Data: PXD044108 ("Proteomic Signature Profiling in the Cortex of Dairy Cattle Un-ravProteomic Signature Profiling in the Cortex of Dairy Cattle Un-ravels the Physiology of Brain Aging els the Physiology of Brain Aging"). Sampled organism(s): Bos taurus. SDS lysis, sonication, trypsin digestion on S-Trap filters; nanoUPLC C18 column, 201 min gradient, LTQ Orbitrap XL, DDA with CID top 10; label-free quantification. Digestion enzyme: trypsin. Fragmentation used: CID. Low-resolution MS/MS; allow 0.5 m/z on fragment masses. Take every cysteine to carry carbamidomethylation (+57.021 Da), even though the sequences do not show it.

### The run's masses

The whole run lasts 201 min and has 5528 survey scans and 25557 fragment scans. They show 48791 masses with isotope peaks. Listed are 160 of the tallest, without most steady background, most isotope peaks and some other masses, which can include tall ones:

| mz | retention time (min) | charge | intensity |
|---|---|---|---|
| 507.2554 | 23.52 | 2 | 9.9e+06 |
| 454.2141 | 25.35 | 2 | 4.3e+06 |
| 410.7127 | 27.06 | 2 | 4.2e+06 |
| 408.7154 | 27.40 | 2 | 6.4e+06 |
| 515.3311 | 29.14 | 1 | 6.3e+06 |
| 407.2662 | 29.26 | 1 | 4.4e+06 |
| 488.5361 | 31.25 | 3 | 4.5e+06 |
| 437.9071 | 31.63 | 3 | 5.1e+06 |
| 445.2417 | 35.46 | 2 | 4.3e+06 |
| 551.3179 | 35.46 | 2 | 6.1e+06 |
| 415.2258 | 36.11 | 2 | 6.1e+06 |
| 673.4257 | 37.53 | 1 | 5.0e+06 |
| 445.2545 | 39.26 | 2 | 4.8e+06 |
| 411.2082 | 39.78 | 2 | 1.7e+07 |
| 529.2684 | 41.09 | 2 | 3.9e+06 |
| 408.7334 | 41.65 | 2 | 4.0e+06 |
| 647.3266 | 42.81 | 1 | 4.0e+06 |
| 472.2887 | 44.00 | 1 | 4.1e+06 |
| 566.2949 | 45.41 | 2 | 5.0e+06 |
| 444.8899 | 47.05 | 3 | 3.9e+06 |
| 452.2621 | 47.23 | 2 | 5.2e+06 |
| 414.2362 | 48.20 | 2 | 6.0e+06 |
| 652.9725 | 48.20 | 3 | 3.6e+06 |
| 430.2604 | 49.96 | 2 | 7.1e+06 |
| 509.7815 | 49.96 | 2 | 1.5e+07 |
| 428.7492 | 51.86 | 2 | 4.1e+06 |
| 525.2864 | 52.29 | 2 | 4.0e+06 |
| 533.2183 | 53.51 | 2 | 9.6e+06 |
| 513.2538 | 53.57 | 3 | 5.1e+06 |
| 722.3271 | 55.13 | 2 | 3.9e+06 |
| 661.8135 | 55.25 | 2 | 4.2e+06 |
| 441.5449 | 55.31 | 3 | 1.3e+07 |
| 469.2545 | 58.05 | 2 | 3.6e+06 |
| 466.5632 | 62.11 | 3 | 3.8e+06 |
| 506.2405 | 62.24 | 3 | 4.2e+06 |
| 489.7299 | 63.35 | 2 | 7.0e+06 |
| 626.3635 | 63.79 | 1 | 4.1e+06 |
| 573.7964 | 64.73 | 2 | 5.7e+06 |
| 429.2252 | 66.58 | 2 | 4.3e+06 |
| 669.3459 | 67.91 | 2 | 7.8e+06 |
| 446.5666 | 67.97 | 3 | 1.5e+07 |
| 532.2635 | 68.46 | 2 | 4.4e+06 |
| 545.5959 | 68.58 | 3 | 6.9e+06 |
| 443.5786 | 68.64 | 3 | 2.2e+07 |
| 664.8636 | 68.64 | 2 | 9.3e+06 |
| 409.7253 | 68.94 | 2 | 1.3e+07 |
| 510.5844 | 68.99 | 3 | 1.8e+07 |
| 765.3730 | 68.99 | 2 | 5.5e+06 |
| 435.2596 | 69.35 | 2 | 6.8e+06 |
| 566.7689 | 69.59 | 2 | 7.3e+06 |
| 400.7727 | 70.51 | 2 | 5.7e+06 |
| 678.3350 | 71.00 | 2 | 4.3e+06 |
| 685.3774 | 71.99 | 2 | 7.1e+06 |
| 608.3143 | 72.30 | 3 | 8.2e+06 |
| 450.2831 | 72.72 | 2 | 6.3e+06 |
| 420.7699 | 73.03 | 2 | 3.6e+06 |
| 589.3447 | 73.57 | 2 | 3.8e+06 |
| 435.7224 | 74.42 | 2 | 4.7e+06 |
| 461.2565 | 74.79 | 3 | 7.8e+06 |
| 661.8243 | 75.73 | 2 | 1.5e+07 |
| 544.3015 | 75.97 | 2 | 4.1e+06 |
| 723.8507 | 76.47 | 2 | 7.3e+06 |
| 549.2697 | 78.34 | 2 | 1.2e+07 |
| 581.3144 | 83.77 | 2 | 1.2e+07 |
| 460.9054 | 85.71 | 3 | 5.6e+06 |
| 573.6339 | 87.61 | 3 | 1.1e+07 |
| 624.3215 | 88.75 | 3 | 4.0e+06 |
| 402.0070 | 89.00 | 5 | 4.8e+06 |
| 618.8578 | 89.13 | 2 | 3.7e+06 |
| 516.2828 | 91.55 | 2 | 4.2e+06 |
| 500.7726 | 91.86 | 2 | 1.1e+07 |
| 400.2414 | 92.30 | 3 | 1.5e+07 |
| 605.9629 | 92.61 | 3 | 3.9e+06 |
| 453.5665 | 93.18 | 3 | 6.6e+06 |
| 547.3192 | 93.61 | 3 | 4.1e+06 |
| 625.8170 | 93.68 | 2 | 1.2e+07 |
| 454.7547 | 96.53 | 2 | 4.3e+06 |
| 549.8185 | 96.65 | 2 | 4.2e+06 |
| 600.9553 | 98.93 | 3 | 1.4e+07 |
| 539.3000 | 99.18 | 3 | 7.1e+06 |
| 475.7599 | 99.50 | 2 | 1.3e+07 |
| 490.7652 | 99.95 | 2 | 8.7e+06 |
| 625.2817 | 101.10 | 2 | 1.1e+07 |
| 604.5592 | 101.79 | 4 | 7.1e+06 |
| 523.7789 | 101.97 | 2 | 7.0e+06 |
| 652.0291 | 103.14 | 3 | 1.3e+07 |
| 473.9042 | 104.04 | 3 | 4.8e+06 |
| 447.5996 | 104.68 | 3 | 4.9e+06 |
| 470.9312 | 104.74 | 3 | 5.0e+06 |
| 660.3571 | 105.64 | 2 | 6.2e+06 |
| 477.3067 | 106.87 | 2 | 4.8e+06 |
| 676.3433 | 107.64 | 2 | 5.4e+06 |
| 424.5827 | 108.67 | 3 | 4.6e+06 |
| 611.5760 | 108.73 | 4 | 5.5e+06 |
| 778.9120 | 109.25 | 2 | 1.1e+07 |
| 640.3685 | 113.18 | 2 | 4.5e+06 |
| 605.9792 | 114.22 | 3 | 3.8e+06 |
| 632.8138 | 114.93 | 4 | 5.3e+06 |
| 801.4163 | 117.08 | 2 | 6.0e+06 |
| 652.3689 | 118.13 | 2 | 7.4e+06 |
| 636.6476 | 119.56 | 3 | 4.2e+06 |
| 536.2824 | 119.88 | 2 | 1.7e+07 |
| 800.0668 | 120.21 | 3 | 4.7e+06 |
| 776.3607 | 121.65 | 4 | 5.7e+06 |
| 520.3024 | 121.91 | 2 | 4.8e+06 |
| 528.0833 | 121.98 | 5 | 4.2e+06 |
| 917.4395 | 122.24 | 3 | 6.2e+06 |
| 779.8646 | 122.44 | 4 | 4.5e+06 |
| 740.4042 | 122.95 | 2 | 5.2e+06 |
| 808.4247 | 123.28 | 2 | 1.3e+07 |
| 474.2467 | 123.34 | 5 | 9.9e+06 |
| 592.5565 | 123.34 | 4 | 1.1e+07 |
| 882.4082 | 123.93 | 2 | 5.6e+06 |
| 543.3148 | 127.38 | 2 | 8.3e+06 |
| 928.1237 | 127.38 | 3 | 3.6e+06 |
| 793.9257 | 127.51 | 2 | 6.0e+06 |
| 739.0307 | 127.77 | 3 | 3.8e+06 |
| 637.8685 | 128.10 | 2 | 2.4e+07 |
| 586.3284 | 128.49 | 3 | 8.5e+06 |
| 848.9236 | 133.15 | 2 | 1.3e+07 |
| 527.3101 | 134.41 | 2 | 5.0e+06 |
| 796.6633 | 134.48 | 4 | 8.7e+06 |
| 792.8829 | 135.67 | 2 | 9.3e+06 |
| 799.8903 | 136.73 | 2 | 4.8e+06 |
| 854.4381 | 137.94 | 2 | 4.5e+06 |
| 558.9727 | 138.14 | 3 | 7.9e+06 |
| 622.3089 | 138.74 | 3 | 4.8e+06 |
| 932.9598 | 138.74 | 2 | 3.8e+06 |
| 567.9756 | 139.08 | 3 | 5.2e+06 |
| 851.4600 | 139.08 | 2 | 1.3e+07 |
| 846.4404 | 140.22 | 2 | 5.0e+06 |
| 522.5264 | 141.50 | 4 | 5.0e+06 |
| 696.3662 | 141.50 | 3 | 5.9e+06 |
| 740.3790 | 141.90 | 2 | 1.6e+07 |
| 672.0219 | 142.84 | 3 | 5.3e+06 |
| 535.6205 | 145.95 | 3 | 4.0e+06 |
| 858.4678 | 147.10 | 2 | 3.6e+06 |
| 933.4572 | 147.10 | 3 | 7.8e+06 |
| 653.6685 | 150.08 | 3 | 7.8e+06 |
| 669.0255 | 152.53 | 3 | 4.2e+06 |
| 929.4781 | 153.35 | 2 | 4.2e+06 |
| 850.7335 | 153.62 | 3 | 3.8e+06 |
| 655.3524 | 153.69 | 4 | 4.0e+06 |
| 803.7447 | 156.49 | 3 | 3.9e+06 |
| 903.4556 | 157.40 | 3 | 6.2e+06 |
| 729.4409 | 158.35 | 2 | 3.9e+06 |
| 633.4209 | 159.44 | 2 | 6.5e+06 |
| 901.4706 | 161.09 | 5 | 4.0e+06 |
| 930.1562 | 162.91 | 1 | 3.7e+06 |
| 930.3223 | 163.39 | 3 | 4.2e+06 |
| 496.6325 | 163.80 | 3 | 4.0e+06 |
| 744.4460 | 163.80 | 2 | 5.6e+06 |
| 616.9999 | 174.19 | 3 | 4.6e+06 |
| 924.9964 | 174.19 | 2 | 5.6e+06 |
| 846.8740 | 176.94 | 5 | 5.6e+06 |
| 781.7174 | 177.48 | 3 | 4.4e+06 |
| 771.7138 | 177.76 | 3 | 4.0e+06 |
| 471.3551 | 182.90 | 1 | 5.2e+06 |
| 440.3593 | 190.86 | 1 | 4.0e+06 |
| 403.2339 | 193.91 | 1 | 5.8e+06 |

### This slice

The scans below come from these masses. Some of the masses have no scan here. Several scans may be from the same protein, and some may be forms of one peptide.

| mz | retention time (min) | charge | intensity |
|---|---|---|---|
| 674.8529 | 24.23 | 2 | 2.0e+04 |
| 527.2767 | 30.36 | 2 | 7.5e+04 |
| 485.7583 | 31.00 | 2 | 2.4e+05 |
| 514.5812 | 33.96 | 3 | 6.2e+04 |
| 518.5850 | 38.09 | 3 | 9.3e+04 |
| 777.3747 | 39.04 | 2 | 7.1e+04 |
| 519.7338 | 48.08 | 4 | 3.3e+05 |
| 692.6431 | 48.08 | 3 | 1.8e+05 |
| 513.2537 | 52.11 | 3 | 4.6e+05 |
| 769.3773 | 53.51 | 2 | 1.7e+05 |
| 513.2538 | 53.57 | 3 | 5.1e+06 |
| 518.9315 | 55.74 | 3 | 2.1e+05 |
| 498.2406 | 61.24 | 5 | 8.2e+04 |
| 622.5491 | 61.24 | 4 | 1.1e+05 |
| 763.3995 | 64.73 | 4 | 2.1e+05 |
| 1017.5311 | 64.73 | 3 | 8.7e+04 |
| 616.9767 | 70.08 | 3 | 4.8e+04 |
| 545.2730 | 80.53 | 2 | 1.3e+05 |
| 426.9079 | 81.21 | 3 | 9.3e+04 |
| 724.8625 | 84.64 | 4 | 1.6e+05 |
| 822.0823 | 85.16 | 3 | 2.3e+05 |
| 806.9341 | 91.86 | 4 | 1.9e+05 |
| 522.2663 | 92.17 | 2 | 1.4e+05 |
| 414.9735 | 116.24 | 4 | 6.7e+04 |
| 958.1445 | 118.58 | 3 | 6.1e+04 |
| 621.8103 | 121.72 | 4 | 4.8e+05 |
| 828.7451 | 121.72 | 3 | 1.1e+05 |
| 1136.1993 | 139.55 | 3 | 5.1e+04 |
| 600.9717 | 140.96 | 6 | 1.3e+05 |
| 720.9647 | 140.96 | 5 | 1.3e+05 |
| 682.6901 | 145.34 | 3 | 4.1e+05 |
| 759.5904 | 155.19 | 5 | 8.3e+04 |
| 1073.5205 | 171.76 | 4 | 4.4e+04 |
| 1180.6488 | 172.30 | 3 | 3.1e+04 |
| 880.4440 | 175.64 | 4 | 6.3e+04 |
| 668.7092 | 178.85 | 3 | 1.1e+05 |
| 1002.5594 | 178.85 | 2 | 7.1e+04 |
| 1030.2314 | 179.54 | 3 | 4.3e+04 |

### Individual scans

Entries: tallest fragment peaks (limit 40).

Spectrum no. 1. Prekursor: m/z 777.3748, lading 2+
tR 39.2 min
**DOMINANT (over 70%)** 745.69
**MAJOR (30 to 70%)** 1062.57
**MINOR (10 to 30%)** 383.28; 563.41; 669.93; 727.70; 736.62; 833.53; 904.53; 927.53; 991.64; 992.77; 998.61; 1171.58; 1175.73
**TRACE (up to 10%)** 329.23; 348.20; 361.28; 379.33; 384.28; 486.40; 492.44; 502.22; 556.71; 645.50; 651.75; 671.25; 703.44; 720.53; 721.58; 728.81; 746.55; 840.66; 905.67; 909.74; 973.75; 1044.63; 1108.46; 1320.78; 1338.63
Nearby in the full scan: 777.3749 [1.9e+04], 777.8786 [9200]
Interpretation: SKYLASASTM[Oxidation]DHAR (99%)
Protein: Myelin basic protein (MBP, P02687)
Assigned peaks: {"b3-H2O": 361.28, "b3": 379.33, "y3": 383.28, "y3 13C": 384.28, "b4": 492.44, "b5": 563.41, "y5": 645.50, "y12²⁺": 669.93, "b7-H2O": 703.44, "b7": 721.58, "y7": 833.53, "y8": 904.53, "y8 13C": 905.67, "b9": 909.74, "y9": 991.64, "y9 13C": 992.77, "y10-H2O": 1044.63, "y10": 1062.57, "b11": 1171.58, "y11": 1175.73, "y12-H2O": 1320.78, "y12": 1338.63}

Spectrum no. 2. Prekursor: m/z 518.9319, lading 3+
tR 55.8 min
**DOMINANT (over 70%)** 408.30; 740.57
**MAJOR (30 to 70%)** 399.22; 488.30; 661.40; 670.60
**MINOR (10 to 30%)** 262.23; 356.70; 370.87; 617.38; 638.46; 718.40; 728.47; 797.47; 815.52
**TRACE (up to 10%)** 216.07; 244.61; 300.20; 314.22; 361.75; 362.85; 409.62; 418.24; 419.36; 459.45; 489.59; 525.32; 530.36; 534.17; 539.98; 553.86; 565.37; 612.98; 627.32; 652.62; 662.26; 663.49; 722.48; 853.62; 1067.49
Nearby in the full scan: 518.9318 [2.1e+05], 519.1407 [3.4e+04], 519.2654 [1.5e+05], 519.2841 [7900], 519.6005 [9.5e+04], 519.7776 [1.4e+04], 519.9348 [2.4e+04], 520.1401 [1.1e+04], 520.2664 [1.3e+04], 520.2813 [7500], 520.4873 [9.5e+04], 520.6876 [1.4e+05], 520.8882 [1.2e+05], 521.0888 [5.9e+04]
Interpretation: SQDKAPLPTEPESR (99%)
Protein: PHD finger protein 24 (PHF24, E1BJ48)
Assigned peaks: {"b2": 216.07, "y4²⁺": 244.61, "y2": 262.23, "b7-H2O²⁺": 361.75, "b7²⁺": 370.87, "y7-H2O²⁺": 399.22, "y7²⁺": 408.30, "y4": 488.30, "b10-H2O²⁺": 525.32, "b5": 530.36, "y10-H2O²⁺": 539.98, "y11²⁺": 612.98, "y5": 617.38, "b6": 627.32, "b12-H2O²⁺": 638.46, "y12-H2O²⁺": 661.40, "y12²⁺": 670.60, "y6": 718.40, "b7-H2O": 722.48, "b7": 740.57, "y7-H2O": 797.47, "y7": 815.52, "b10": 1067.49}

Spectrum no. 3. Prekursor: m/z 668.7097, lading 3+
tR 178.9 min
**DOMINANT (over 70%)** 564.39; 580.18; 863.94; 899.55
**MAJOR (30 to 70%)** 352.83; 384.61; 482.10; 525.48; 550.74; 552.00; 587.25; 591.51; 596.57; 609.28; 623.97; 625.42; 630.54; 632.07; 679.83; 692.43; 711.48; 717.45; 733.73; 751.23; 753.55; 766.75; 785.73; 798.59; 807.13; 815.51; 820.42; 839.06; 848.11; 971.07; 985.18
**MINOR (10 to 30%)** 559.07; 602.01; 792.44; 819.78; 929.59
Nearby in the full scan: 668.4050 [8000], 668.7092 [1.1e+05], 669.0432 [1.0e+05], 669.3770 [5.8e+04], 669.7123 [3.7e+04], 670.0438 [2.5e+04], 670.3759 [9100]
Interpretation: ITIVGVGAVGMACAISILMK (60%)
Protein: L-lactate dehydrogenase A chain (LDHA, P19858), if the peptide is right
Assigned peaks: {"y5": 591.51, "b8 or y14²⁺": 711.48, "b16²⁺": 751.23, "b9-H2O": 792.44, "y17²⁺": 839.06, "b18²⁺": 863.94, "b19²⁺": 929.59}

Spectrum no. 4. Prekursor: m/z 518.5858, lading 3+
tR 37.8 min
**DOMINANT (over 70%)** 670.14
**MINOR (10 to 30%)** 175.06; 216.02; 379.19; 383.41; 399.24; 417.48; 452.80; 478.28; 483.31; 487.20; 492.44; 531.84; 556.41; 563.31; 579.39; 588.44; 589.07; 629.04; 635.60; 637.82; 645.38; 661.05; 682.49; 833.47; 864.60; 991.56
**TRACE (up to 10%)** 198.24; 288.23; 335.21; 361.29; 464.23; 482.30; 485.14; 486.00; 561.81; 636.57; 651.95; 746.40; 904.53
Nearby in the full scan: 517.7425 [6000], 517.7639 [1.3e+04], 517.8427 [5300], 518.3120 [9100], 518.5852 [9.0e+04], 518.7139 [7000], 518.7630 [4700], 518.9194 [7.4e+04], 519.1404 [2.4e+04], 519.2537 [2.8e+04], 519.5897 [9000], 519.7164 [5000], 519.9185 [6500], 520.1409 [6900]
The same neutral mass as scan 1, in a different charge state. Recurring here: scan 1's b4, b5, y3, y5, y7, y8, y9 and y12²⁺.
Interpretation: SKYLASASTM[Oxidation]DHAR (98%)
Protein: Myelin basic protein (MBP, P02687)
Assigned peaks: {"y1": 175.06, "b2-H2O": 198.24, "b2": 216.02, "b7²⁺ or b3-H2O": 361.29, "b3": 379.19, "y3": 383.41, "y7²⁺": 417.48, "y8²⁺": 452.80, "b4": 492.44, "y10²⁺": 531.84, "b5": 563.31, "y11²⁺": 588.44, "y5": 645.38, "y12²⁺": 670.14, "y6": 746.40, "y7": 833.47, "y8": 904.53, "y9": 991.56}

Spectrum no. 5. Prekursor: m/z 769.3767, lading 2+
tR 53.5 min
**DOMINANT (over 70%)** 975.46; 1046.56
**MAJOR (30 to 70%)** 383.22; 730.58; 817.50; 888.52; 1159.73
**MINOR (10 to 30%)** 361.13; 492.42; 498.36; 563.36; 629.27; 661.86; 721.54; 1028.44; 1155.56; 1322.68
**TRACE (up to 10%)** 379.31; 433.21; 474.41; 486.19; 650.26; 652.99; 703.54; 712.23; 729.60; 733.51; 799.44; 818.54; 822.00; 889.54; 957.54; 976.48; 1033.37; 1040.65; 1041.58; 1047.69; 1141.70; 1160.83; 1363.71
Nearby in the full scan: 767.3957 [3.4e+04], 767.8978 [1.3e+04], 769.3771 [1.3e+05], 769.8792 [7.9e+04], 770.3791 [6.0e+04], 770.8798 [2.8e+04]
Relative to scan 1, the neutral mass is about 16.00 Da lighter. Recurring here: that scan's b3, b4, b5, b7 and y3. Moved by the same mass: that scan's b11 to 1155.56, y5 to 629.27, y7 to 817.50, y8 to 888.52, y9 to 975.46.
Interpretation: SKYLASASTMDHAR (99%)
Protein: Myelin basic protein (MBP, P02687)
Assigned peaks: {"b3": 379.31, "y3": 383.22, "b4-H2O": 474.41, "b4": 492.42, "y4": 498.36, "b5": 563.36, "y5": 629.27, "y12-H2O²⁺": 652.99, "y12²⁺": 661.86, "b7-H2O": 703.54, "b7": 721.54, "y6": 730.58, "y7-H2O": 799.44, "y7": 817.50, "y7 13C": 818.54, "y8": 888.52, "y8 13C": 889.54, "y9-H2O": 957.54, "y9": 975.46, "y9 13C": 976.48, "b10": 1040.65, "b10 13C": 1041.58, "y10": 1046.56, "y10 13C": 1047.69, "y11-H2O": 1141.70, "b11": 1155.56, "y11": 1159.73, "y11 13C": 1160.83, "y12": 1322.68, "b13": 1363.71}

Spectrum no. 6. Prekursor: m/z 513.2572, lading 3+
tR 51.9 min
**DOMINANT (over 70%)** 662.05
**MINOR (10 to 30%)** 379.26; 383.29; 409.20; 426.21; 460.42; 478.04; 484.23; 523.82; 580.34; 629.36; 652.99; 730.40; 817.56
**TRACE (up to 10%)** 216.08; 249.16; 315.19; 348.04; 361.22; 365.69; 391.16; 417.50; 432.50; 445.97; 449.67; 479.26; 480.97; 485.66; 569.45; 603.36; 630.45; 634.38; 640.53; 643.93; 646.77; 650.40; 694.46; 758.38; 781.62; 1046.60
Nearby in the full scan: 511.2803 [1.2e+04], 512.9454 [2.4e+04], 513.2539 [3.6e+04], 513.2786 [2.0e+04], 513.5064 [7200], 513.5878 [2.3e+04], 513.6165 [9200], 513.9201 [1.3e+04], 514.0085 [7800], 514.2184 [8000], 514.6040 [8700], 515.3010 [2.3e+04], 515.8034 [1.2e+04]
The same neutral mass as scan 5, in a different charge state, but 2 min earlier. Shared peaks include scan 5's b3, y3, y5, y6, y7, y10 and y12²⁺.
Interpretation: SKYLASASTMDHAR (90%)
Protein: Myelin basic protein (MBP, P02687)
Assigned peaks: {"b2": 216.08, "y5²⁺": 315.19, "y6²⁺": 365.69, "b3": 379.26, "y3": 383.29, "y7²⁺": 409.20, "y10²⁺": 523.82, "b11-H2O²⁺": 569.45, "y11²⁺": 580.34, "y5": 629.36, "y5 13C": 630.45, "b12²⁺": 646.77, "b6": 650.40, "y12-H2O²⁺": 652.99, "y12²⁺": 662.05, "y6": 730.40, "y7": 817.56, "y10": 1046.60}

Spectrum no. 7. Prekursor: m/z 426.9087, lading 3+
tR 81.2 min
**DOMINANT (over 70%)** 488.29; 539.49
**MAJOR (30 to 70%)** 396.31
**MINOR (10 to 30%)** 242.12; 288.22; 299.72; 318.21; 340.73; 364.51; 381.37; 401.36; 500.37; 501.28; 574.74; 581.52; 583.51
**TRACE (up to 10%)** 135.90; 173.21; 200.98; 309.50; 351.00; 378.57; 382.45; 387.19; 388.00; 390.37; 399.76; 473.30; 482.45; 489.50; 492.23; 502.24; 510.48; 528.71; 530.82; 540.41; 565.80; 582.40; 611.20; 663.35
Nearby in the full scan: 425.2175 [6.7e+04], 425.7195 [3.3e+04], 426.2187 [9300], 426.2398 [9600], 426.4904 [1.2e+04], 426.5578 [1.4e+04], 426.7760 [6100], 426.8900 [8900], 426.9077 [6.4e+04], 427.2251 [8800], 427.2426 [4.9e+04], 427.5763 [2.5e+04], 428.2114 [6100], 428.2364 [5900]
Interpretation: LKEEYQSLIR (99%)
Protein: Ubiquitin-fold modifier-conjugating enzyme 1 (UFC1, Q5E953)
Assigned peaks: {"b2": 242.12, "y2": 288.22, "b6-H2O²⁺": 387.19, "y6²⁺": 390.37, "b6²⁺": 396.31, "y3": 401.36, "y4": 488.29, "b4": 500.37, "y9²⁺": 583.51, "b5": 663.35}

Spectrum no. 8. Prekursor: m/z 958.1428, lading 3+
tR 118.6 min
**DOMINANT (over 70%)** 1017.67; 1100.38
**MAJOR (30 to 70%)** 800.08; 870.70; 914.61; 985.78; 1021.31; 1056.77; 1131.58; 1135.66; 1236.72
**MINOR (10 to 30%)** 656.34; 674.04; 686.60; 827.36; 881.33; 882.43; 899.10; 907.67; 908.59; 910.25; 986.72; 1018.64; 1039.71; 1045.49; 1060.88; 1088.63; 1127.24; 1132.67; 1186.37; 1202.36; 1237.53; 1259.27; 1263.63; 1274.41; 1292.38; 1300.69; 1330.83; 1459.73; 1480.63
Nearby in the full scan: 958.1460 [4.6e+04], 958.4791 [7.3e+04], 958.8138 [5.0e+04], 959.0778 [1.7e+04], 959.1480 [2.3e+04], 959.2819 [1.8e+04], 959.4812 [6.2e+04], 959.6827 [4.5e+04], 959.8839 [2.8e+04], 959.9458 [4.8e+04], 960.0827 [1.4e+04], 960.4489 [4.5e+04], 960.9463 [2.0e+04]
Interpretation: [Acetyl]-ADTATTASAAAASAANASTDAPPFQLGKPR (90%)
Protein: Sidoreflexin (SFXN5, A0A3Q1MSZ0)
Assigned peaks: {"b7-H2O": 656.34, "y15²⁺": 800.08, "y17²⁺": 870.70, "b21-H2O²⁺": 908.59, "y18²⁺": 914.61, "y20²⁺": 985.78, "y21²⁺": 1021.31, "y9": 1039.71, "b12": 1045.49, "y22²⁺": 1056.77, "y23²⁺": 1100.38, "y24²⁺": 1135.66, "y25²⁺": 1186.37, "y26²⁺": 1236.72, "b28-H2O²⁺": 1292.38, "b17": 1459.73}

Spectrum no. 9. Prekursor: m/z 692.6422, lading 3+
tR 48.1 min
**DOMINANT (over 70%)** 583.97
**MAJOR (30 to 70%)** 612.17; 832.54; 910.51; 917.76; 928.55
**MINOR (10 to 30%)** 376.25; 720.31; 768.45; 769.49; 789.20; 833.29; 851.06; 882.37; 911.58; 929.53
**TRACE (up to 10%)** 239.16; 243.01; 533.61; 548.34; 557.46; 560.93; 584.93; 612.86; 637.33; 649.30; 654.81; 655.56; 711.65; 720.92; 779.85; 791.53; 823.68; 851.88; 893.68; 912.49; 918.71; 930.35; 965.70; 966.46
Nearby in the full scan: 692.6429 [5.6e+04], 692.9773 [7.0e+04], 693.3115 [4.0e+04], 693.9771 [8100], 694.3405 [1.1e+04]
Interpretation: LEAVSHASDTHCGYGDSAAK (99%)
Protein: Adenylyl cyclase-associated protein 1 (CAP1, Q3SYV4)
Assigned peaks: {"y4": 376.25, "y6": 548.34, "y11²⁺": 583.97, "y18³⁺": 612.17, "b6": 637.33, "b12²⁺": 654.81, "y14²⁺": 720.31, "y8": 768.45, "y8 13C": 769.49, "y15-H2O²⁺": 779.85, "y15²⁺": 789.20, "y16²⁺": 832.54, "b16²⁺": 851.06, "y17²⁺": 882.37, "b9": 910.51, "b9 13C": 911.58, "y18²⁺": 917.76, "y9": 928.55, "y9 13C": 929.53, "b19²⁺": 965.70}

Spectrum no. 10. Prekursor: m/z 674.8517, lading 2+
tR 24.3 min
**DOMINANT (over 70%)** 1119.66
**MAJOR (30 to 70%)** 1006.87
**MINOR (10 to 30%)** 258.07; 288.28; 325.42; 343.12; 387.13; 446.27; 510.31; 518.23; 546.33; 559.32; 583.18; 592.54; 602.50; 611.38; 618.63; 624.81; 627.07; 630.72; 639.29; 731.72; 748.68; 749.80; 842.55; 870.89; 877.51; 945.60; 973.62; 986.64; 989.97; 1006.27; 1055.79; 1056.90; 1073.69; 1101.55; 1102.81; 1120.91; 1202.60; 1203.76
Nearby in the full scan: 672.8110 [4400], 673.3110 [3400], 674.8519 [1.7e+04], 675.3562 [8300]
Interpretation: TKLEENTKEEK (99%)
Protein: Heat shock 70kD protein binding protein (ST13, A7E3S8)
Assigned peaks: {"b3-H2O": 325.42, "b3": 343.12, "y6": 748.68, "y7": 877.51, "y8": 1006.87, "b9": 1073.69, "y9-H2O": 1101.55, "y9": 1119.66, "b10": 1202.60}

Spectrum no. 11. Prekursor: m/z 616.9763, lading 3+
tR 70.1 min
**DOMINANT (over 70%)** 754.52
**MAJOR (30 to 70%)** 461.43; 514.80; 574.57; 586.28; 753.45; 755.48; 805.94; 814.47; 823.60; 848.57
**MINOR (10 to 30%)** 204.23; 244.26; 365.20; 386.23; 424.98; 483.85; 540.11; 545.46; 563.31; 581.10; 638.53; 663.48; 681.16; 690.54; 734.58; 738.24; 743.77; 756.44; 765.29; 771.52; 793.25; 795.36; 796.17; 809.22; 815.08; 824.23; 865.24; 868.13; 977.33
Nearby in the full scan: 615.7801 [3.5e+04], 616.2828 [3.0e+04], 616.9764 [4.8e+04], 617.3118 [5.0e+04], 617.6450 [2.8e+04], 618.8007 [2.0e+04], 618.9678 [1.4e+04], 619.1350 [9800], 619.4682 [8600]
Interpretation: TKENINATENCISAVGK (99%)
Protein: Importin 5 (IPO5, A0ABI0P597)
Assigned peaks: {"y2": 204.23, "b7²⁺": 386.23, "y8²⁺": 424.98, "y5": 461.43, "y10²⁺": 540.11, "y6": 574.57, "b5": 586.28, "b11²⁺": 638.53, "y7": 734.58, "b7-H2O": 753.45, "b7-NH3": 754.52, "b7": 771.52, "b15-H2O²⁺": 814.47, "b15²⁺": 823.60, "y8": 848.57}

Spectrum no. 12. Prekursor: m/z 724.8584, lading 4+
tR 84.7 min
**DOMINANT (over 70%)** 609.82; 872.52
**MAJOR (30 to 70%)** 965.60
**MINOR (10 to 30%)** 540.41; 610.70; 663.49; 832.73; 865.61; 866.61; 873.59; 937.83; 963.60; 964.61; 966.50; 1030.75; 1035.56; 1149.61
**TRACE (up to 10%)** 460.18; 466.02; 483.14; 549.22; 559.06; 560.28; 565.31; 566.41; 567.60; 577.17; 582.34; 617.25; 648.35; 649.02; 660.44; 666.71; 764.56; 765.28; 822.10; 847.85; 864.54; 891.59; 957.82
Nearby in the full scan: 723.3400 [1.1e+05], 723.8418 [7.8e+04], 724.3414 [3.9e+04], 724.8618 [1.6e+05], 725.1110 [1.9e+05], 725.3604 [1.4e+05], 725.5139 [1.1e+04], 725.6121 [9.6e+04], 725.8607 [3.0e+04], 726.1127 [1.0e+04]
Interpretation: RPIEAPSCSVSVSHVGPIADSSPASSSSK (90%)
Protein: PHD finger protein 24 (PHF24, E1BJ48)
Assigned peaks: {"y6": 566.41, "y7": 663.49, "b16²⁺": 832.73, "y19-H2O²⁺": 891.59, "b18²⁺": 937.83, "b20²⁺": 1030.75}

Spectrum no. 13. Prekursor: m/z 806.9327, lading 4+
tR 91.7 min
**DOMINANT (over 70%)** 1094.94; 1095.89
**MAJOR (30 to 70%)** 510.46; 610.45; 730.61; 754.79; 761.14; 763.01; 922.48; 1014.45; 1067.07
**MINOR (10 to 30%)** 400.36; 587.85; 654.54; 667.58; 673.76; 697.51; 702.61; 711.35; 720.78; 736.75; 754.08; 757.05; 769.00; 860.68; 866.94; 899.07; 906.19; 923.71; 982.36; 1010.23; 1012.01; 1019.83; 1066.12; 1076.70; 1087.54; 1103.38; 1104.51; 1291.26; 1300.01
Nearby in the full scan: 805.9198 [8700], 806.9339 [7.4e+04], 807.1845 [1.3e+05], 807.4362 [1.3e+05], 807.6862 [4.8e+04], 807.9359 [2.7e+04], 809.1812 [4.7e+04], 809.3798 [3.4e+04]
Interpretation: QGPPLQQRPTPQGQQHLSGLGPPAGSPLPQR (90%)
Protein: Synapsin-1 (SYN1, P17599)
Assigned peaks: {"y3": 400.36, "y10²⁺": 510.46, "y5": 610.45, "y14²⁺": 667.58, "y6": 697.51, "y7": 754.79, "y9": 922.48, "y10": 1019.83, "b20-H2O²⁺": 1066.12, "y11": 1076.70, "b21-H2O²⁺": 1094.94}

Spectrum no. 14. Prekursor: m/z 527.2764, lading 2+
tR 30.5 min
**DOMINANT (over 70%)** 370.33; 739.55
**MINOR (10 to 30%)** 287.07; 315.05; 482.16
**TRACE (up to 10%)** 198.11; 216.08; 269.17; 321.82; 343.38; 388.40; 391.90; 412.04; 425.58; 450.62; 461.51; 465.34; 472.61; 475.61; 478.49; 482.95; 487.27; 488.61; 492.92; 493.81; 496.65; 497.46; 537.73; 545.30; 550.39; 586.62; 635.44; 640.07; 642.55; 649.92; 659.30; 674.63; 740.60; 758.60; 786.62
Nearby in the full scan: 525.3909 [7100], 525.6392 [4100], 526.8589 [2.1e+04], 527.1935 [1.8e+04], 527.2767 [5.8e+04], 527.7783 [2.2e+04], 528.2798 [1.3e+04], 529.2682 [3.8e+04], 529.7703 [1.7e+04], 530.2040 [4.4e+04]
Interpretation: ASGVPPGGQQR (99%)
Protein: Synapsin-1 (SYN1, P17599)
Assigned peaks: {"b3-H2O": 198.11, "a4": 287.07, "b4": 315.05, "y6²⁺": 321.82, "y7²⁺": 370.33, "y5": 545.30, "y6": 642.55, "y7": 739.55, "y7 13C": 740.60}

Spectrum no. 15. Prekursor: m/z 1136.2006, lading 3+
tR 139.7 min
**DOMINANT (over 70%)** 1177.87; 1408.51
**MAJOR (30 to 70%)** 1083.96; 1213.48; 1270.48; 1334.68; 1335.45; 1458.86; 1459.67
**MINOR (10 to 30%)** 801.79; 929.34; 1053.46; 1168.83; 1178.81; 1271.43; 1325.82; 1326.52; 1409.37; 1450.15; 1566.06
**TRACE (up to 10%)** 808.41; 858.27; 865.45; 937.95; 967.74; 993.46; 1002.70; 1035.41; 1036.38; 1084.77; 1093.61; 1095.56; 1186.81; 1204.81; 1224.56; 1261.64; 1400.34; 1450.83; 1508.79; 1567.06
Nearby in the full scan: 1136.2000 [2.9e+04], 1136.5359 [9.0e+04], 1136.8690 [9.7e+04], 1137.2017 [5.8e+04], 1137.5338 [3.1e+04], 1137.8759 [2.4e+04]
Interpretation: LYDVTFENAGMYQCIAENTHGAIYANAELK (90%)
Protein: Contactin-1 (CNTN1, Q28106)
Assigned peaks: {"y15²⁺": 801.79, "y7": 808.41, "y16²⁺": 858.27, "y17²⁺": 937.95, "y18-NH3²⁺ or y18-H2O²⁺": 993.46, "b9-H2O": 1035.41, "b9-NH3": 1036.38, "b9": 1053.46, "y19²⁺": 1083.96, "b10-NH3": 1093.61, "y21²⁺": 1177.87, "y11": 1186.81, "y22²⁺": 1213.48, "b11-NH3": 1224.56, "y23²⁺": 1270.48, "y24-H2O²⁺": 1325.82, "y24²⁺": 1334.68, "y25²⁺": 1408.51, "y26-NH3²⁺ or y26-H2O²⁺": 1450.15, "y26²⁺": 1458.86, "y28²⁺": 1566.06}

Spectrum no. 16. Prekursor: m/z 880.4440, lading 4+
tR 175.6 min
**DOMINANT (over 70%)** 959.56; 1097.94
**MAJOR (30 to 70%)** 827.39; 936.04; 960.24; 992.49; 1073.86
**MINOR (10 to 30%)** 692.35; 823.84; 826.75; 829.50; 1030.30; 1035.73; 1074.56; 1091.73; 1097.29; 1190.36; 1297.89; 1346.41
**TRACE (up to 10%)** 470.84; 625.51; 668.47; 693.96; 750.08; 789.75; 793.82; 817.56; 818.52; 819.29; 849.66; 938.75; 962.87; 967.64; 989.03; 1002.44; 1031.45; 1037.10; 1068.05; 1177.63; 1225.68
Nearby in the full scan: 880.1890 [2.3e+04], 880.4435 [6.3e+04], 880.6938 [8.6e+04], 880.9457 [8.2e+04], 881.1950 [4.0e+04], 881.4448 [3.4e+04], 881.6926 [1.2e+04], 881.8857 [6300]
Interpretation: DLADEVALVDVMEDKLKGEMMDLQHGSLFLR at M+1 (80%) or DLADEVALVDVMEDKLKGEMMDLQ[Deamidated]HGSLFLR (5%)
Protein: L-lactate dehydrogenase A chain (LDHA, P19858)
Assigned peaks (best match): {"y17³⁺": 668.47, "y6": 692.35, "y20³⁺": 793.82, "y14²⁺": 817.56, "y21³⁺": 826.75, "b8": 827.39, "y7": 829.50, "y25³⁺": 959.56, "y26³⁺": 992.49, "y17²⁺": 1002.44, "y28³⁺": 1073.86, "y29³⁺": 1097.29, "y23²⁺": 1346.41}

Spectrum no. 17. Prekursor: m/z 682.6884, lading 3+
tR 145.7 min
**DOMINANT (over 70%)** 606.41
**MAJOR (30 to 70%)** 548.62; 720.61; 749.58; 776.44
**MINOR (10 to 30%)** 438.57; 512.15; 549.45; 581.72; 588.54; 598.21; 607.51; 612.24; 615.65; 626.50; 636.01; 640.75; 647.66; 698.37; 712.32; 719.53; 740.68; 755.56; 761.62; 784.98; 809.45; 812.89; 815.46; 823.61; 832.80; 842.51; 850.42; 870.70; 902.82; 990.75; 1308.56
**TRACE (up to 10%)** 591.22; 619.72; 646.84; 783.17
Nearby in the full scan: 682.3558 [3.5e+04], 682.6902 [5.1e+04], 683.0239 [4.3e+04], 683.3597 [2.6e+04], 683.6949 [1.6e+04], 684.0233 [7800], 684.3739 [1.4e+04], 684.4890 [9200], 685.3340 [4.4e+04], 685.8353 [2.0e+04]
Interpretation: AEELEDQGQTLANVFILR (90%)
Protein: Ephexin-1 (NGEF, Q08DA6)
Assigned peaks: {"y4": 548.62, "y5": 647.66, "b14²⁺": 749.58, "y6": 761.62, "b7": 815.46, "b15²⁺": 823.61, "y7": 832.80}

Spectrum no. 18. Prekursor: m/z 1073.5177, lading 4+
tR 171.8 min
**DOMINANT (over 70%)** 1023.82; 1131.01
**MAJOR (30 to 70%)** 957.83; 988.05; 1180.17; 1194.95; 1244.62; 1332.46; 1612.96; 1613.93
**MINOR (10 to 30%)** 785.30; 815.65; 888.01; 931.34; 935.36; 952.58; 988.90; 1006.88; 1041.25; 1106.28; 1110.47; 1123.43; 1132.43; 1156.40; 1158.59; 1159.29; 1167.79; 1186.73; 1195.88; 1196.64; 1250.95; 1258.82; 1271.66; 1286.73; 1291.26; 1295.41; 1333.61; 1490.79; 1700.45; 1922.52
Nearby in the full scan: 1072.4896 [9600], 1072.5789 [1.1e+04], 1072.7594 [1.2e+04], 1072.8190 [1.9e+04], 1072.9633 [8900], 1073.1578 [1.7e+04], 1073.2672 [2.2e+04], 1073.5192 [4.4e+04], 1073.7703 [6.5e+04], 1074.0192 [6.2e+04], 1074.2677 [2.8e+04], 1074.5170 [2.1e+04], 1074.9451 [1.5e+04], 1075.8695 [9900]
Interpretation: SFNIVDIKPANMEELTEVITAAEFHPNSCNTFVYSSSK at M+1 (45%) or SFN[Deamidated]IVDIKPANMEELTEVITAAEFHPNSCNTFVYSSSK (15%) or SFNIVDIKPAN[Deamidated]MEELTEVITAAEFHPNSCNTFVYSSSK (15%)
Protein: Serine/threonine-protein phosphatase 2A 55 kDa regulatory subunit B (PPP2R2A, F1MG56), if the peptide is right
Assigned peaks (best match): {"y15²⁺": 888.01, "y16²⁺": 952.58, "y18²⁺": 1023.82, "b20²⁺": 1123.43, "y20²⁺": 1131.01, "b21²⁺ or b31³⁺": 1158.59, "y21²⁺": 1180.17, "y22²⁺": 1244.62, "b23²⁺": 1258.82, "y23²⁺": 1295.41, "b24²⁺": 1332.46, "y13": 1490.79}

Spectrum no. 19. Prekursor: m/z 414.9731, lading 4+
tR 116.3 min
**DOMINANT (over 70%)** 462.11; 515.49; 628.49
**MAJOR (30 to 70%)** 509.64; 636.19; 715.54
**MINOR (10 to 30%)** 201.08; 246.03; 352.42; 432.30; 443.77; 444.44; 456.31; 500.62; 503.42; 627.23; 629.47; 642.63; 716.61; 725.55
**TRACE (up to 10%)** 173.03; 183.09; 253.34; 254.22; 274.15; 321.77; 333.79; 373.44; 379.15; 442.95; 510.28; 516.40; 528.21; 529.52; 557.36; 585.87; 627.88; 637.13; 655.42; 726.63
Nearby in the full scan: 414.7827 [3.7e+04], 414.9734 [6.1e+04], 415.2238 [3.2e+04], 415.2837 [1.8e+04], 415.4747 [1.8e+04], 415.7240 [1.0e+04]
Interpretation: ICLTDHFKPLWAR (85%)
Protein: Ubiquitin-fold modifier-conjugating enzyme 1 (UFC1, Q5E953)
Assigned peaks: {"y2 or a2": 246.03, "b2": 274.15, "y5²⁺": 321.77, "y8³⁺": 352.42, "y3": 432.30, "b7²⁺": 444.44, "y11³⁺": 462.11, "y12³⁺": 515.49, "y8²⁺ or y4-NH3": 528.21, "y10²⁺": 636.19, "y5": 642.63}

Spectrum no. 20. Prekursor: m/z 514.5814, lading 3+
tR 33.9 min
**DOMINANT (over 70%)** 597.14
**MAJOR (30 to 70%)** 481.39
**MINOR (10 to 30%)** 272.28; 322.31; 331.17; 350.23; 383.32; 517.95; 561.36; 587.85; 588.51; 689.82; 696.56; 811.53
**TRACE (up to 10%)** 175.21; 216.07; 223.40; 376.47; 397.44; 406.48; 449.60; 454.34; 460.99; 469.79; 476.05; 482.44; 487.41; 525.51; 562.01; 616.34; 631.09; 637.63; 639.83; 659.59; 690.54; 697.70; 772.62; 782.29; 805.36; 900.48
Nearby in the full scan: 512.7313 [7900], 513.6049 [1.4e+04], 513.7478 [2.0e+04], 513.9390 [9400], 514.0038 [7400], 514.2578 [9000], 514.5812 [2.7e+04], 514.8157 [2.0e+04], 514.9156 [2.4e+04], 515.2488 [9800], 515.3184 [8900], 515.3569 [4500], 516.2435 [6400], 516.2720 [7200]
Interpretation: YWASHDKEAAAHR (99%)
Protein: Contactin-1 (CNTN1, Q28106)
Assigned peaks: {"y1": 175.21, "a2": 322.31, "b2": 350.23, "y3": 383.32, "y8²⁺": 449.60, "y4": 454.34, "y9²⁺": 517.95, "y5": 525.51, "y10²⁺": 561.36, "y11-H2O²⁺": 587.85, "y11²⁺": 597.14, "y12²⁺": 689.82}

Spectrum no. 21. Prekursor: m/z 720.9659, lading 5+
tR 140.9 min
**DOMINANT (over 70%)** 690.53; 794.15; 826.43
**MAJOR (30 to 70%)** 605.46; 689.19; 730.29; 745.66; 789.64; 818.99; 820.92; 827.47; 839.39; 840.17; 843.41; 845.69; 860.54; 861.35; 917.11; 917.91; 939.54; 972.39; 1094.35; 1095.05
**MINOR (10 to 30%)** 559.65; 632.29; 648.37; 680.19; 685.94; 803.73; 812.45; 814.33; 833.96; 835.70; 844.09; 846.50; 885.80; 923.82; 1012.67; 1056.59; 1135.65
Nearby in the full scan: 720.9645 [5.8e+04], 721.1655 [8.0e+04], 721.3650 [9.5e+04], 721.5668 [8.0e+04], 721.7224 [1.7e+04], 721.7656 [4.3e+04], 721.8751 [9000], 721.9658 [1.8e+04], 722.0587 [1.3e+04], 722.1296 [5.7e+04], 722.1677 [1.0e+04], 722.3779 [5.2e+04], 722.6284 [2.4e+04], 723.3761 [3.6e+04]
Interpretation: ACVVHGSDLKDMTPEQLDDILKYHTEIVFAR (99%)
Protein: Sodium/potassium-transporting ATPase subunit alpha-1 (ATP1A1, Q08DA1)
Assigned peaks: {"y5": 605.46, "y12²⁺": 745.66, "b15²⁺": 820.92, "b8": 826.43, "b8 13C": 827.47, "y7": 835.70, "y21³⁺": 845.69, "y15²⁺": 917.11, "b9": 939.54, "y8": 972.39, "b19²⁺": 1056.59, "y18²⁺": 1094.35, "y9": 1135.65}

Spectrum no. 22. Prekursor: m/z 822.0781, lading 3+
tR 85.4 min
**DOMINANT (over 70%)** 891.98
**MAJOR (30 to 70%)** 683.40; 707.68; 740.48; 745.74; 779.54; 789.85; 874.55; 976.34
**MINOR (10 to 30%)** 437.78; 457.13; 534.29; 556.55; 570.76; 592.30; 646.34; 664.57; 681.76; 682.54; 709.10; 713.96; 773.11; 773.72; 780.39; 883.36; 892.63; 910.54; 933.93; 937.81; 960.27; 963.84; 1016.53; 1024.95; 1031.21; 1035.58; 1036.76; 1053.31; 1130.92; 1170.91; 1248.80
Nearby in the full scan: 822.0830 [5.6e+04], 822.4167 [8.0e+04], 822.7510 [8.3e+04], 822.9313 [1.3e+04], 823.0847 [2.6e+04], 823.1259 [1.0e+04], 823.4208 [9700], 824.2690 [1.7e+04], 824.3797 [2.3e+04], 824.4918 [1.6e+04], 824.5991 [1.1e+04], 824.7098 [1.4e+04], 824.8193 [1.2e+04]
Interpretation: LPSPTSVPQQPASQATPMTQGQGR (60%)
Protein: Synapsin-1 (SYN1, P17599), if the peptide is right
Assigned peaks: {"y8²⁺": 437.78, "y6": 646.34, "b7-H2O": 664.57, "b7": 682.54, "b15²⁺": 745.74, "b8 or y15²⁺": 779.54, "y8": 874.55, "y17²⁺": 891.98, "b20²⁺": 1024.95, "b10 or y20²⁺": 1035.58, "b21²⁺": 1053.31}

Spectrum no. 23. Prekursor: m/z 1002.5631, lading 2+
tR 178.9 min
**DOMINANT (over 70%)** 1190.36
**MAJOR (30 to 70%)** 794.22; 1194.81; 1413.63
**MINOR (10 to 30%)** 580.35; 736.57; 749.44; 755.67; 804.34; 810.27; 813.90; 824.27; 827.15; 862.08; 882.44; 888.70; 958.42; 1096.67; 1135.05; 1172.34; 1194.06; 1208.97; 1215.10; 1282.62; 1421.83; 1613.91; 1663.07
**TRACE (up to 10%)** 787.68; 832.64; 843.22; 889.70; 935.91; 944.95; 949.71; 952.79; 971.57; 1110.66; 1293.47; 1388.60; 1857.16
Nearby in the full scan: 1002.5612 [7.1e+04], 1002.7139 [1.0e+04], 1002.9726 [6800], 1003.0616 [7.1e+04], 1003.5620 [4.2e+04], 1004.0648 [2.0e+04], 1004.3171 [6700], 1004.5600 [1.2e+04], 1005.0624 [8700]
Interpretation: ITIVGVGAVGMACAISILMK (90%)
Protein: L-lactate dehydrogenase A chain (LDHA, P19858)
Assigned peaks: {"y11": 1194.81, "b14-H2O": 1282.62, "y12": 1293.47, "b15": 1413.63, "y14": 1421.83, "b17": 1613.91}

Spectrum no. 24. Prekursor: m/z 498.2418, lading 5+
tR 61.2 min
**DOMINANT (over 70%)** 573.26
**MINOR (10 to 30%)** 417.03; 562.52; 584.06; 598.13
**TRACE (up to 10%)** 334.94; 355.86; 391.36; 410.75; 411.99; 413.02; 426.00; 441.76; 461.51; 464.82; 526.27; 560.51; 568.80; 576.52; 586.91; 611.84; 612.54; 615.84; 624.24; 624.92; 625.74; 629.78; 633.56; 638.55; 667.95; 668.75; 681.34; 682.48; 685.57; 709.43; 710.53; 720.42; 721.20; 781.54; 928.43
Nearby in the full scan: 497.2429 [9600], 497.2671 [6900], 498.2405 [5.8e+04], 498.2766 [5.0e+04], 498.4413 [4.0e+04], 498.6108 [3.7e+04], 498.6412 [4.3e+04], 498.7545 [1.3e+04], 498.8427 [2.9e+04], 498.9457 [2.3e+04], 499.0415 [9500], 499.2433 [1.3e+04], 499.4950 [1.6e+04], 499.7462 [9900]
Interpretation: VVGRLEAVSHASDTHCGYGDSAAK (90%)
Protein: Adenylyl cyclase-associated protein 1 (CAP1, Q3SYV4)
Assigned peaks: {"y9²⁺": 464.82, "b11²⁺": 560.51, "y11²⁺": 584.06, "y14²⁺": 720.42}

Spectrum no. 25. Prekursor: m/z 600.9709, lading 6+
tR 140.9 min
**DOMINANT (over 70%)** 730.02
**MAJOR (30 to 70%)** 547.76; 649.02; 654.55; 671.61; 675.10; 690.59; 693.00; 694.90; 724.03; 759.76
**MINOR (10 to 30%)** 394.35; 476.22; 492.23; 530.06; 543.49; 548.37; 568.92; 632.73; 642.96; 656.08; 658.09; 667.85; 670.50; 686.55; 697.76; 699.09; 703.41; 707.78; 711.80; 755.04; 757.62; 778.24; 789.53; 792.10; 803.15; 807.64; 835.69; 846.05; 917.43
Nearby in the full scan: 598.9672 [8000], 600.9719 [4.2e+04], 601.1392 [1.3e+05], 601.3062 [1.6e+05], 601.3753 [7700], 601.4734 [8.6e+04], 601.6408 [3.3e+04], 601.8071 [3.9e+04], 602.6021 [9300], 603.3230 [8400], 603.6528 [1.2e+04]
Interpretation: ACVVHGSDLKDMTPEQLDDILKYHTEIVFAR (90%)
Protein: Sodium/potassium-transporting ATPase subunit alpha-1 (ATP1A1, Q08DA1)
Assigned peaks: {"y4": 492.23, "b15³⁺": 547.76, "y16³⁺": 654.55, "b13²⁺": 707.78, "y18³⁺": 730.02, "y13²⁺": 803.15}

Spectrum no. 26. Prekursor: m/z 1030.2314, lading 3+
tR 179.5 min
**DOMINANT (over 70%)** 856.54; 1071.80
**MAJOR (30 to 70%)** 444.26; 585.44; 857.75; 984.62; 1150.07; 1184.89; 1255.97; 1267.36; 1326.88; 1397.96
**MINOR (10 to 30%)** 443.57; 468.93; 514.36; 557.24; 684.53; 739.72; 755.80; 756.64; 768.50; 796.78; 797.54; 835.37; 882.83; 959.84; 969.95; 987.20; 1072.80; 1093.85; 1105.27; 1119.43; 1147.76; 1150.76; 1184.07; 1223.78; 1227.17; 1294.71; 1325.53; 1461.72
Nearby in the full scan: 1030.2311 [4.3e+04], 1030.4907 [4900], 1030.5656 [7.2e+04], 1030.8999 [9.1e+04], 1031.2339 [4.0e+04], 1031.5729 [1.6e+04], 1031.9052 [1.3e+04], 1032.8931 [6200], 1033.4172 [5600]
Interpretation: [Acetyl]-SDQALSFLKDFLAGGVAAAISKTAVAPIER (99%)
Protein: ADP/ATP translocase 1 (SLC25A4, P02722)
Assigned peaks: {"b4": 444.26, "y4": 514.36, "b5": 557.24, "y5": 585.44, "y6": 684.53, "b14²⁺ or y16-H2O²⁺": 768.50, "y8": 856.54, "y26³⁺": 882.83, "y9": 984.62, "y10": 1071.80, "y10 13C": 1072.80, "b10": 1147.76, "y23²⁺": 1150.07, "y11": 1184.89, "y12": 1255.97, "b11": 1294.71, "y13": 1326.88, "y14": 1397.96, "b13-NH3": 1461.72}

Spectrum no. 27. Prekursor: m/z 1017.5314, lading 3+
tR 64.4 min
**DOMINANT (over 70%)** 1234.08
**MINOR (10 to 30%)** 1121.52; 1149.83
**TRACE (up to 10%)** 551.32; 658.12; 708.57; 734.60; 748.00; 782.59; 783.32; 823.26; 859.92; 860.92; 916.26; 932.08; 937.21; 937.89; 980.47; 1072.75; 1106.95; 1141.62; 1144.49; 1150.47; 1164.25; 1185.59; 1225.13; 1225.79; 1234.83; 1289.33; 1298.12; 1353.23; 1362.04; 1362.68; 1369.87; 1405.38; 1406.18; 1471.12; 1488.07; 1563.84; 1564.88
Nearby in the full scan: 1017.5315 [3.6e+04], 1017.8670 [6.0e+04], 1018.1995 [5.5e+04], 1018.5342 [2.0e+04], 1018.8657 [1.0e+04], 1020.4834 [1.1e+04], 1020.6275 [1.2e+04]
Interpretation: QISQQPAGPPAQQRPPPQGGPPQPGPGPQR (90%)
Protein: Synapsin-1 (SYN1, P17599)
Assigned peaks: {"y7": 708.57, "y16²⁺": 782.59, "y21²⁺": 1072.75, "y22²⁺": 1121.52, "y23²⁺": 1149.83, "y25²⁺": 1234.08, "y28²⁺": 1405.38, "y16": 1563.84}

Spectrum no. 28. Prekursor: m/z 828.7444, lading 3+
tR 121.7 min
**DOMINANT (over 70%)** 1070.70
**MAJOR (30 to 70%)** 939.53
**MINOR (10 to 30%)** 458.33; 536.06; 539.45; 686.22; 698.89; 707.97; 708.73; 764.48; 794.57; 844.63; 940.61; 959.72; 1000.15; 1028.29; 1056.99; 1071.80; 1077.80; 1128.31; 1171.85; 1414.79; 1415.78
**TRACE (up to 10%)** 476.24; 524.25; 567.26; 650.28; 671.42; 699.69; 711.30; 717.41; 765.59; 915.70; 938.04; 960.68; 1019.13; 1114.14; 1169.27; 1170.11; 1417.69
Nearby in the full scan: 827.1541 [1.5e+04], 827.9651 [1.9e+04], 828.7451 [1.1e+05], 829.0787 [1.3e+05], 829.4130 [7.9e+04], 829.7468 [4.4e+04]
Interpretation: ACVVHGSDLKDMTPEQLDDILK (90%)
Protein: Sodium/potassium-transporting ATPase subunit alpha-1 (ATP1A1, Q08DA1)
Assigned peaks: {"y9²⁺": 536.06, "b5": 567.26, "b13-H2O²⁺ or b19-H2O³⁺": 698.89, "b13²⁺": 707.97, "b7": 711.30, "y13-H2O²⁺": 764.48, "y7": 844.63, "b9": 939.53, "b9 13C": 940.61, "y17²⁺": 959.72, "y18-H2O²⁺": 1019.13, "y18²⁺": 1028.29, "y9": 1070.70, "y9 13C": 1071.80, "y19²⁺": 1077.80, "y10": 1171.85, "b13": 1414.79, "y12": 1417.69}

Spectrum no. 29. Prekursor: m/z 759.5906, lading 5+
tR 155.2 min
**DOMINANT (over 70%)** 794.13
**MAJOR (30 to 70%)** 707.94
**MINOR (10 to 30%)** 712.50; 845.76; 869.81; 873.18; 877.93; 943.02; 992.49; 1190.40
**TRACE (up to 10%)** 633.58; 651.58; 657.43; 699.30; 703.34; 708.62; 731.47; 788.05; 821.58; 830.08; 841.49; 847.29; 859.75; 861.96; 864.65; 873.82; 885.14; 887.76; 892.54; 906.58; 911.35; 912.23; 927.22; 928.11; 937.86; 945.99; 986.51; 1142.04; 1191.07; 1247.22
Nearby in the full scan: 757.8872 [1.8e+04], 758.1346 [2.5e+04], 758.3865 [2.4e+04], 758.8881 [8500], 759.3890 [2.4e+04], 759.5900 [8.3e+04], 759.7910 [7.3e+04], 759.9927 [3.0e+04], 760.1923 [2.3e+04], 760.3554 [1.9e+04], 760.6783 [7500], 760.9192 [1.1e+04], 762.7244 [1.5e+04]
Interpretation: DGIEPGHIPGTINIPFTDFLTEDGLEKSPEEIRR at M+1 (60%)
Protein: Sulfurtransferase (MPST, A0A3Q1M9D2), if the peptide is right
Assigned peaks: {"y11²⁺": 657.43, "b14²⁺": 707.94, "y18³⁺": 712.50, "y20³⁺": 794.13, "y22³⁺": 869.81, "y26³⁺": 992.49, "y20²⁺": 1190.40}

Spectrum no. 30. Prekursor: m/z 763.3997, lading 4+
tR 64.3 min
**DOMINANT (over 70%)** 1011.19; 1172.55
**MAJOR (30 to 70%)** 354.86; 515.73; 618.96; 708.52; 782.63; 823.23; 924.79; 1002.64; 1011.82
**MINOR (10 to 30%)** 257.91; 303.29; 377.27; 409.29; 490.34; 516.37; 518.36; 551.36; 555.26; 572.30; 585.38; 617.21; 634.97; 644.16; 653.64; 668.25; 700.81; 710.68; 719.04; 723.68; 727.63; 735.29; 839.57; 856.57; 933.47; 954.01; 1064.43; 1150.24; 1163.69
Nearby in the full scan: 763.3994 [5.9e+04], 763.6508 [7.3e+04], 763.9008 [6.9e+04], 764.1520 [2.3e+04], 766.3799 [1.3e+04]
Interpretation: QISQQPAGPPAQQRPPPQGGPPQPGPGPQR (90%)
Protein: Synapsin-1 (SYN1, P17599)
Assigned peaks: {"y2": 303.29, "y7²⁺": 354.86, "y10²⁺": 515.73, "b5": 585.38, "y7": 708.52, "y16²⁺": 782.63, "y25³⁺": 823.23, "y18²⁺": 924.79, "y9": 933.47, "b18²⁺": 954.01, "b20²⁺": 1011.19, "b23²⁺": 1172.55}

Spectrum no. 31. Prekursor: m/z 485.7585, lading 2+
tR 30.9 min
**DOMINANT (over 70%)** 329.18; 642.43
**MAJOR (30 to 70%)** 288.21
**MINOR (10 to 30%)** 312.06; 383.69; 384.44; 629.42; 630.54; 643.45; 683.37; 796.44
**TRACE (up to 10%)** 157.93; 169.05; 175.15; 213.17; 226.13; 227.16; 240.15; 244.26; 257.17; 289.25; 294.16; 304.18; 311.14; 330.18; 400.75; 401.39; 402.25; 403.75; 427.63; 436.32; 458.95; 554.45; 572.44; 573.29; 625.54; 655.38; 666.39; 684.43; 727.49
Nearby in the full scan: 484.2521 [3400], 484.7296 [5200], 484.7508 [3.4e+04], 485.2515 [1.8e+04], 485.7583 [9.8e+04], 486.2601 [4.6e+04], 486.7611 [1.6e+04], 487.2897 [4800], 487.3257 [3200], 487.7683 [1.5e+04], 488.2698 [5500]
Interpretation: RGDPQELR (99%)
Protein: Solute carrier family 25 member 12 (SLC25A12, A0AAA9SCC8)
Assigned peaks: {"y1": 175.15, "y2": 288.21, "b3-H2O": 311.14, "b3-NH3": 312.06, "b3": 329.18, "b5": 554.45, "y5": 642.43, "y5 13C": 643.45, "a6": 655.38, "b6-NH3": 666.39, "b6": 683.37, "b6 13C": 684.43, "b7": 796.44}

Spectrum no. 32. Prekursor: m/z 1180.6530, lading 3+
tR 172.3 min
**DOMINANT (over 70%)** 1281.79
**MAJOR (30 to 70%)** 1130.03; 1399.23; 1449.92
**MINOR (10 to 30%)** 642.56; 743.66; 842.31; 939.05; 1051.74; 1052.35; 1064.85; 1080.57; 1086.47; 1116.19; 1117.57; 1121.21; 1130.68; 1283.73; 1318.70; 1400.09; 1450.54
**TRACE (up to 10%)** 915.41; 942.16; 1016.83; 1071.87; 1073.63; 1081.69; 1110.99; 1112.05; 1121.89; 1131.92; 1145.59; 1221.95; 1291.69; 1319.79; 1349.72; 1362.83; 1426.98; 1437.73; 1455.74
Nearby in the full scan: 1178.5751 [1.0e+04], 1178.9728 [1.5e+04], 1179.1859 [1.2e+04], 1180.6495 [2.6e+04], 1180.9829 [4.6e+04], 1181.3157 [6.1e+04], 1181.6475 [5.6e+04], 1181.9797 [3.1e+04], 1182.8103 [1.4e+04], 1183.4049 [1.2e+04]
Interpretation: LLLADEN[Deamidated]GHVGGINLLAAGAMAGVPAASLVTPADVIK (45%) or LLLADENGHVGGIN[Deamidated]LLAAGAMAGVPAASLVTPADVIK (10%)
Protein: Solute carrier family 25 member 12 (SLC25A12, A0AAA9SCC8), if the peptide is right
Assigned peaks (best match): {"y6": 642.56, "y7": 743.66, "b19²⁺": 915.41, "b20-H2O²⁺": 942.16, "b21²⁺": 1016.83, "b22²⁺": 1052.35, "b23-H2O²⁺": 1071.87, "b23²⁺": 1080.57, "b24-H2O²⁺": 1121.21, "b24²⁺": 1130.03, "y13": 1281.79, "b29²⁺": 1349.72, "y14-H2O": 1362.83, "b30²⁺": 1399.23, "y15": 1437.73, "b31²⁺": 1449.92}

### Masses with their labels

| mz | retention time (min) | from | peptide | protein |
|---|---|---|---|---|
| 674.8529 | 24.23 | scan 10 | TKLEENTKEEK | ST13 |
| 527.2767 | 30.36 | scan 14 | ASGVPPGGQQR | SYN1 |
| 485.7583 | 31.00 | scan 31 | RGDPQELR | SLC25A12 |
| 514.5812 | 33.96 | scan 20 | YWASHDKEAAAHR | CNTN1 |
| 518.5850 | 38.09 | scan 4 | SKYLASASTM[Oxidation]DHAR | MBP |
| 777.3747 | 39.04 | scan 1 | SKYLASASTM[Oxidation]DHAR | MBP |
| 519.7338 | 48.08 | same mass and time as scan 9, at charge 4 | LEAVSHASDTHCGYGDSAAK | CAP1 |
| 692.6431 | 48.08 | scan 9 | LEAVSHASDTHCGYGDSAAK | CAP1 |
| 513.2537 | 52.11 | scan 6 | SKYLASASTMDHAR | MBP |
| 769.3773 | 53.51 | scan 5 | SKYLASASTMDHAR | MBP |
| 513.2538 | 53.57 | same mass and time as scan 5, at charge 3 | SKYLASASTMDHAR | MBP |
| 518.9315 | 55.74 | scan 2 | SQDKAPLPTEPESR | PHF24 |
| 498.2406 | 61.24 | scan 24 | VVGRLEAVSHASDTHCGYGDSAAK | CAP1 |
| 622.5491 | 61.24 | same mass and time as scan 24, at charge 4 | VVGRLEAVSHASDTHCGYGDSAAK | CAP1 |
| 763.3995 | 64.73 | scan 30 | QISQQPAGPPAQQRPPPQGGPPQPGPGPQR | SYN1 |
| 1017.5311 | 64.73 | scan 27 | QISQQPAGPPAQQRPPPQGGPPQPGPGPQR | SYN1 |
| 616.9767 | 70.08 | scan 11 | TKENINATENCISAVGK | IPO5 |
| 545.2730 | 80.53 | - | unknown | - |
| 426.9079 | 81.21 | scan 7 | LKEEYQSLIR | UFC1 |
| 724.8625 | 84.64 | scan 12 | RPIEAPSCSVSVSHVGPIADSSPASSSSK | PHF24 |
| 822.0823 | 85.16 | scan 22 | LPSPTSVPQQPASQATPMTQGQGR (uncertain) | SYN1, if the peptide is right |
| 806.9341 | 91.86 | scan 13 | QGPPLQQRPTPQGQQHLSGLGPPAGSPLPQR | SYN1 |
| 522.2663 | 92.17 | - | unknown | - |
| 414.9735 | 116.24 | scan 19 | ICLTDHFKPLWAR | UFC1 |
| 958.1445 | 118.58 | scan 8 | [Acetyl]-ADTATTASAAAASAANASTDAPPFQLGKPR | SFXN5 |
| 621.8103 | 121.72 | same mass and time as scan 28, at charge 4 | ACVVHGSDLKDMTPEQLDDILK | ATP1A1 |
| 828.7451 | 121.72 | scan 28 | ACVVHGSDLKDMTPEQLDDILK | ATP1A1 |
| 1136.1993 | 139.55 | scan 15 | LYDVTFENAGMYQCIAENTHGAIYANAELK | CNTN1 |
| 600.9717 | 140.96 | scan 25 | ACVVHGSDLKDMTPEQLDDILKYHTEIVFAR | ATP1A1 |
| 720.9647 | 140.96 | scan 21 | ACVVHGSDLKDMTPEQLDDILKYHTEIVFAR | ATP1A1 |
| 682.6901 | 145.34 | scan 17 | AEELEDQGQTLANVFILR | NGEF |
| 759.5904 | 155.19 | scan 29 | DGIEPGHIPGTINIPFTDFLTEDGLEKSPEEIRR at M+1 (uncertain) | MPST, if the peptide is right |
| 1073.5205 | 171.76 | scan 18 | SFNIVDIKPANMEELTEVITAAEFHPNSCNTFVYSSSK at M+1 (only a guess) | PPP2R2A, if the peptide is right |
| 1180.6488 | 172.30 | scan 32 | LLLADEN[Deamidated]GHVGGINLLAAGAMAGVPAASLVTPADVIK (only a guess) | SLC25A12, if the peptide is right |
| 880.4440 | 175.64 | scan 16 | DLADEVALVDVMEDKLKGEMMDLQHGSLFLR at M+1 (uncertain) | LDHA |
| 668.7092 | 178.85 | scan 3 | ITIVGVGAVGMACAISILMK (uncertain) | LDHA, if the peptide is right |
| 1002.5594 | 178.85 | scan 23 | ITIVGVGAVGMACAISILMK | LDHA |
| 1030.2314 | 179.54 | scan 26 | [Acetyl]-SDQALSFLKDFLAGGVAAAISKTAVAPIER | SLC25A4 |

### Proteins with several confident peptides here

- Scans 2 and 12: 2 peptides of PHD finger protein 24 (PHF24, E1BJ48). These scans cover residues 357-399 of its 430 residues.
- Scans 7 and 19: 2 peptides of Ubiquitin-fold modifier-conjugating enzyme 1 (UFC1, Q5E953). These scans cover residues 32-41 and 115-127 of its 167 residues.
- Scans 9 and 24: 2 peptides of Adenylyl cyclase-associated protein 1 (CAP1, Q3SYV4). These scans cover residues 14-37 of its 472 residues.
- Scans 13, 14, 27 and 30: 3 peptides of Synapsin-1 (SYN1, P17599). These scans cover residues 447-507 and 577-587 of its 706 residues. Scan 22 may belong here too.
- Scans 15 and 20: 2 peptides of Contactin-1 (CNTN1, Q28106). These scans cover residues 378-407 and 844-856 of its 1018 residues.
- Scans 16 and 23: 2 peptides of L-lactate dehydrogenase A chain (LDHA, P19858). These scans cover residues 23-73 of its 332 residues. Scan 3 may belong here too.
- Scans 21, 25 and 28: 2 peptides of Sodium/potassium-transporting ATPase subunit alpha-1 (ATP1A1, Q08DA1). These scans cover residues 660-690 of its 1021 residues.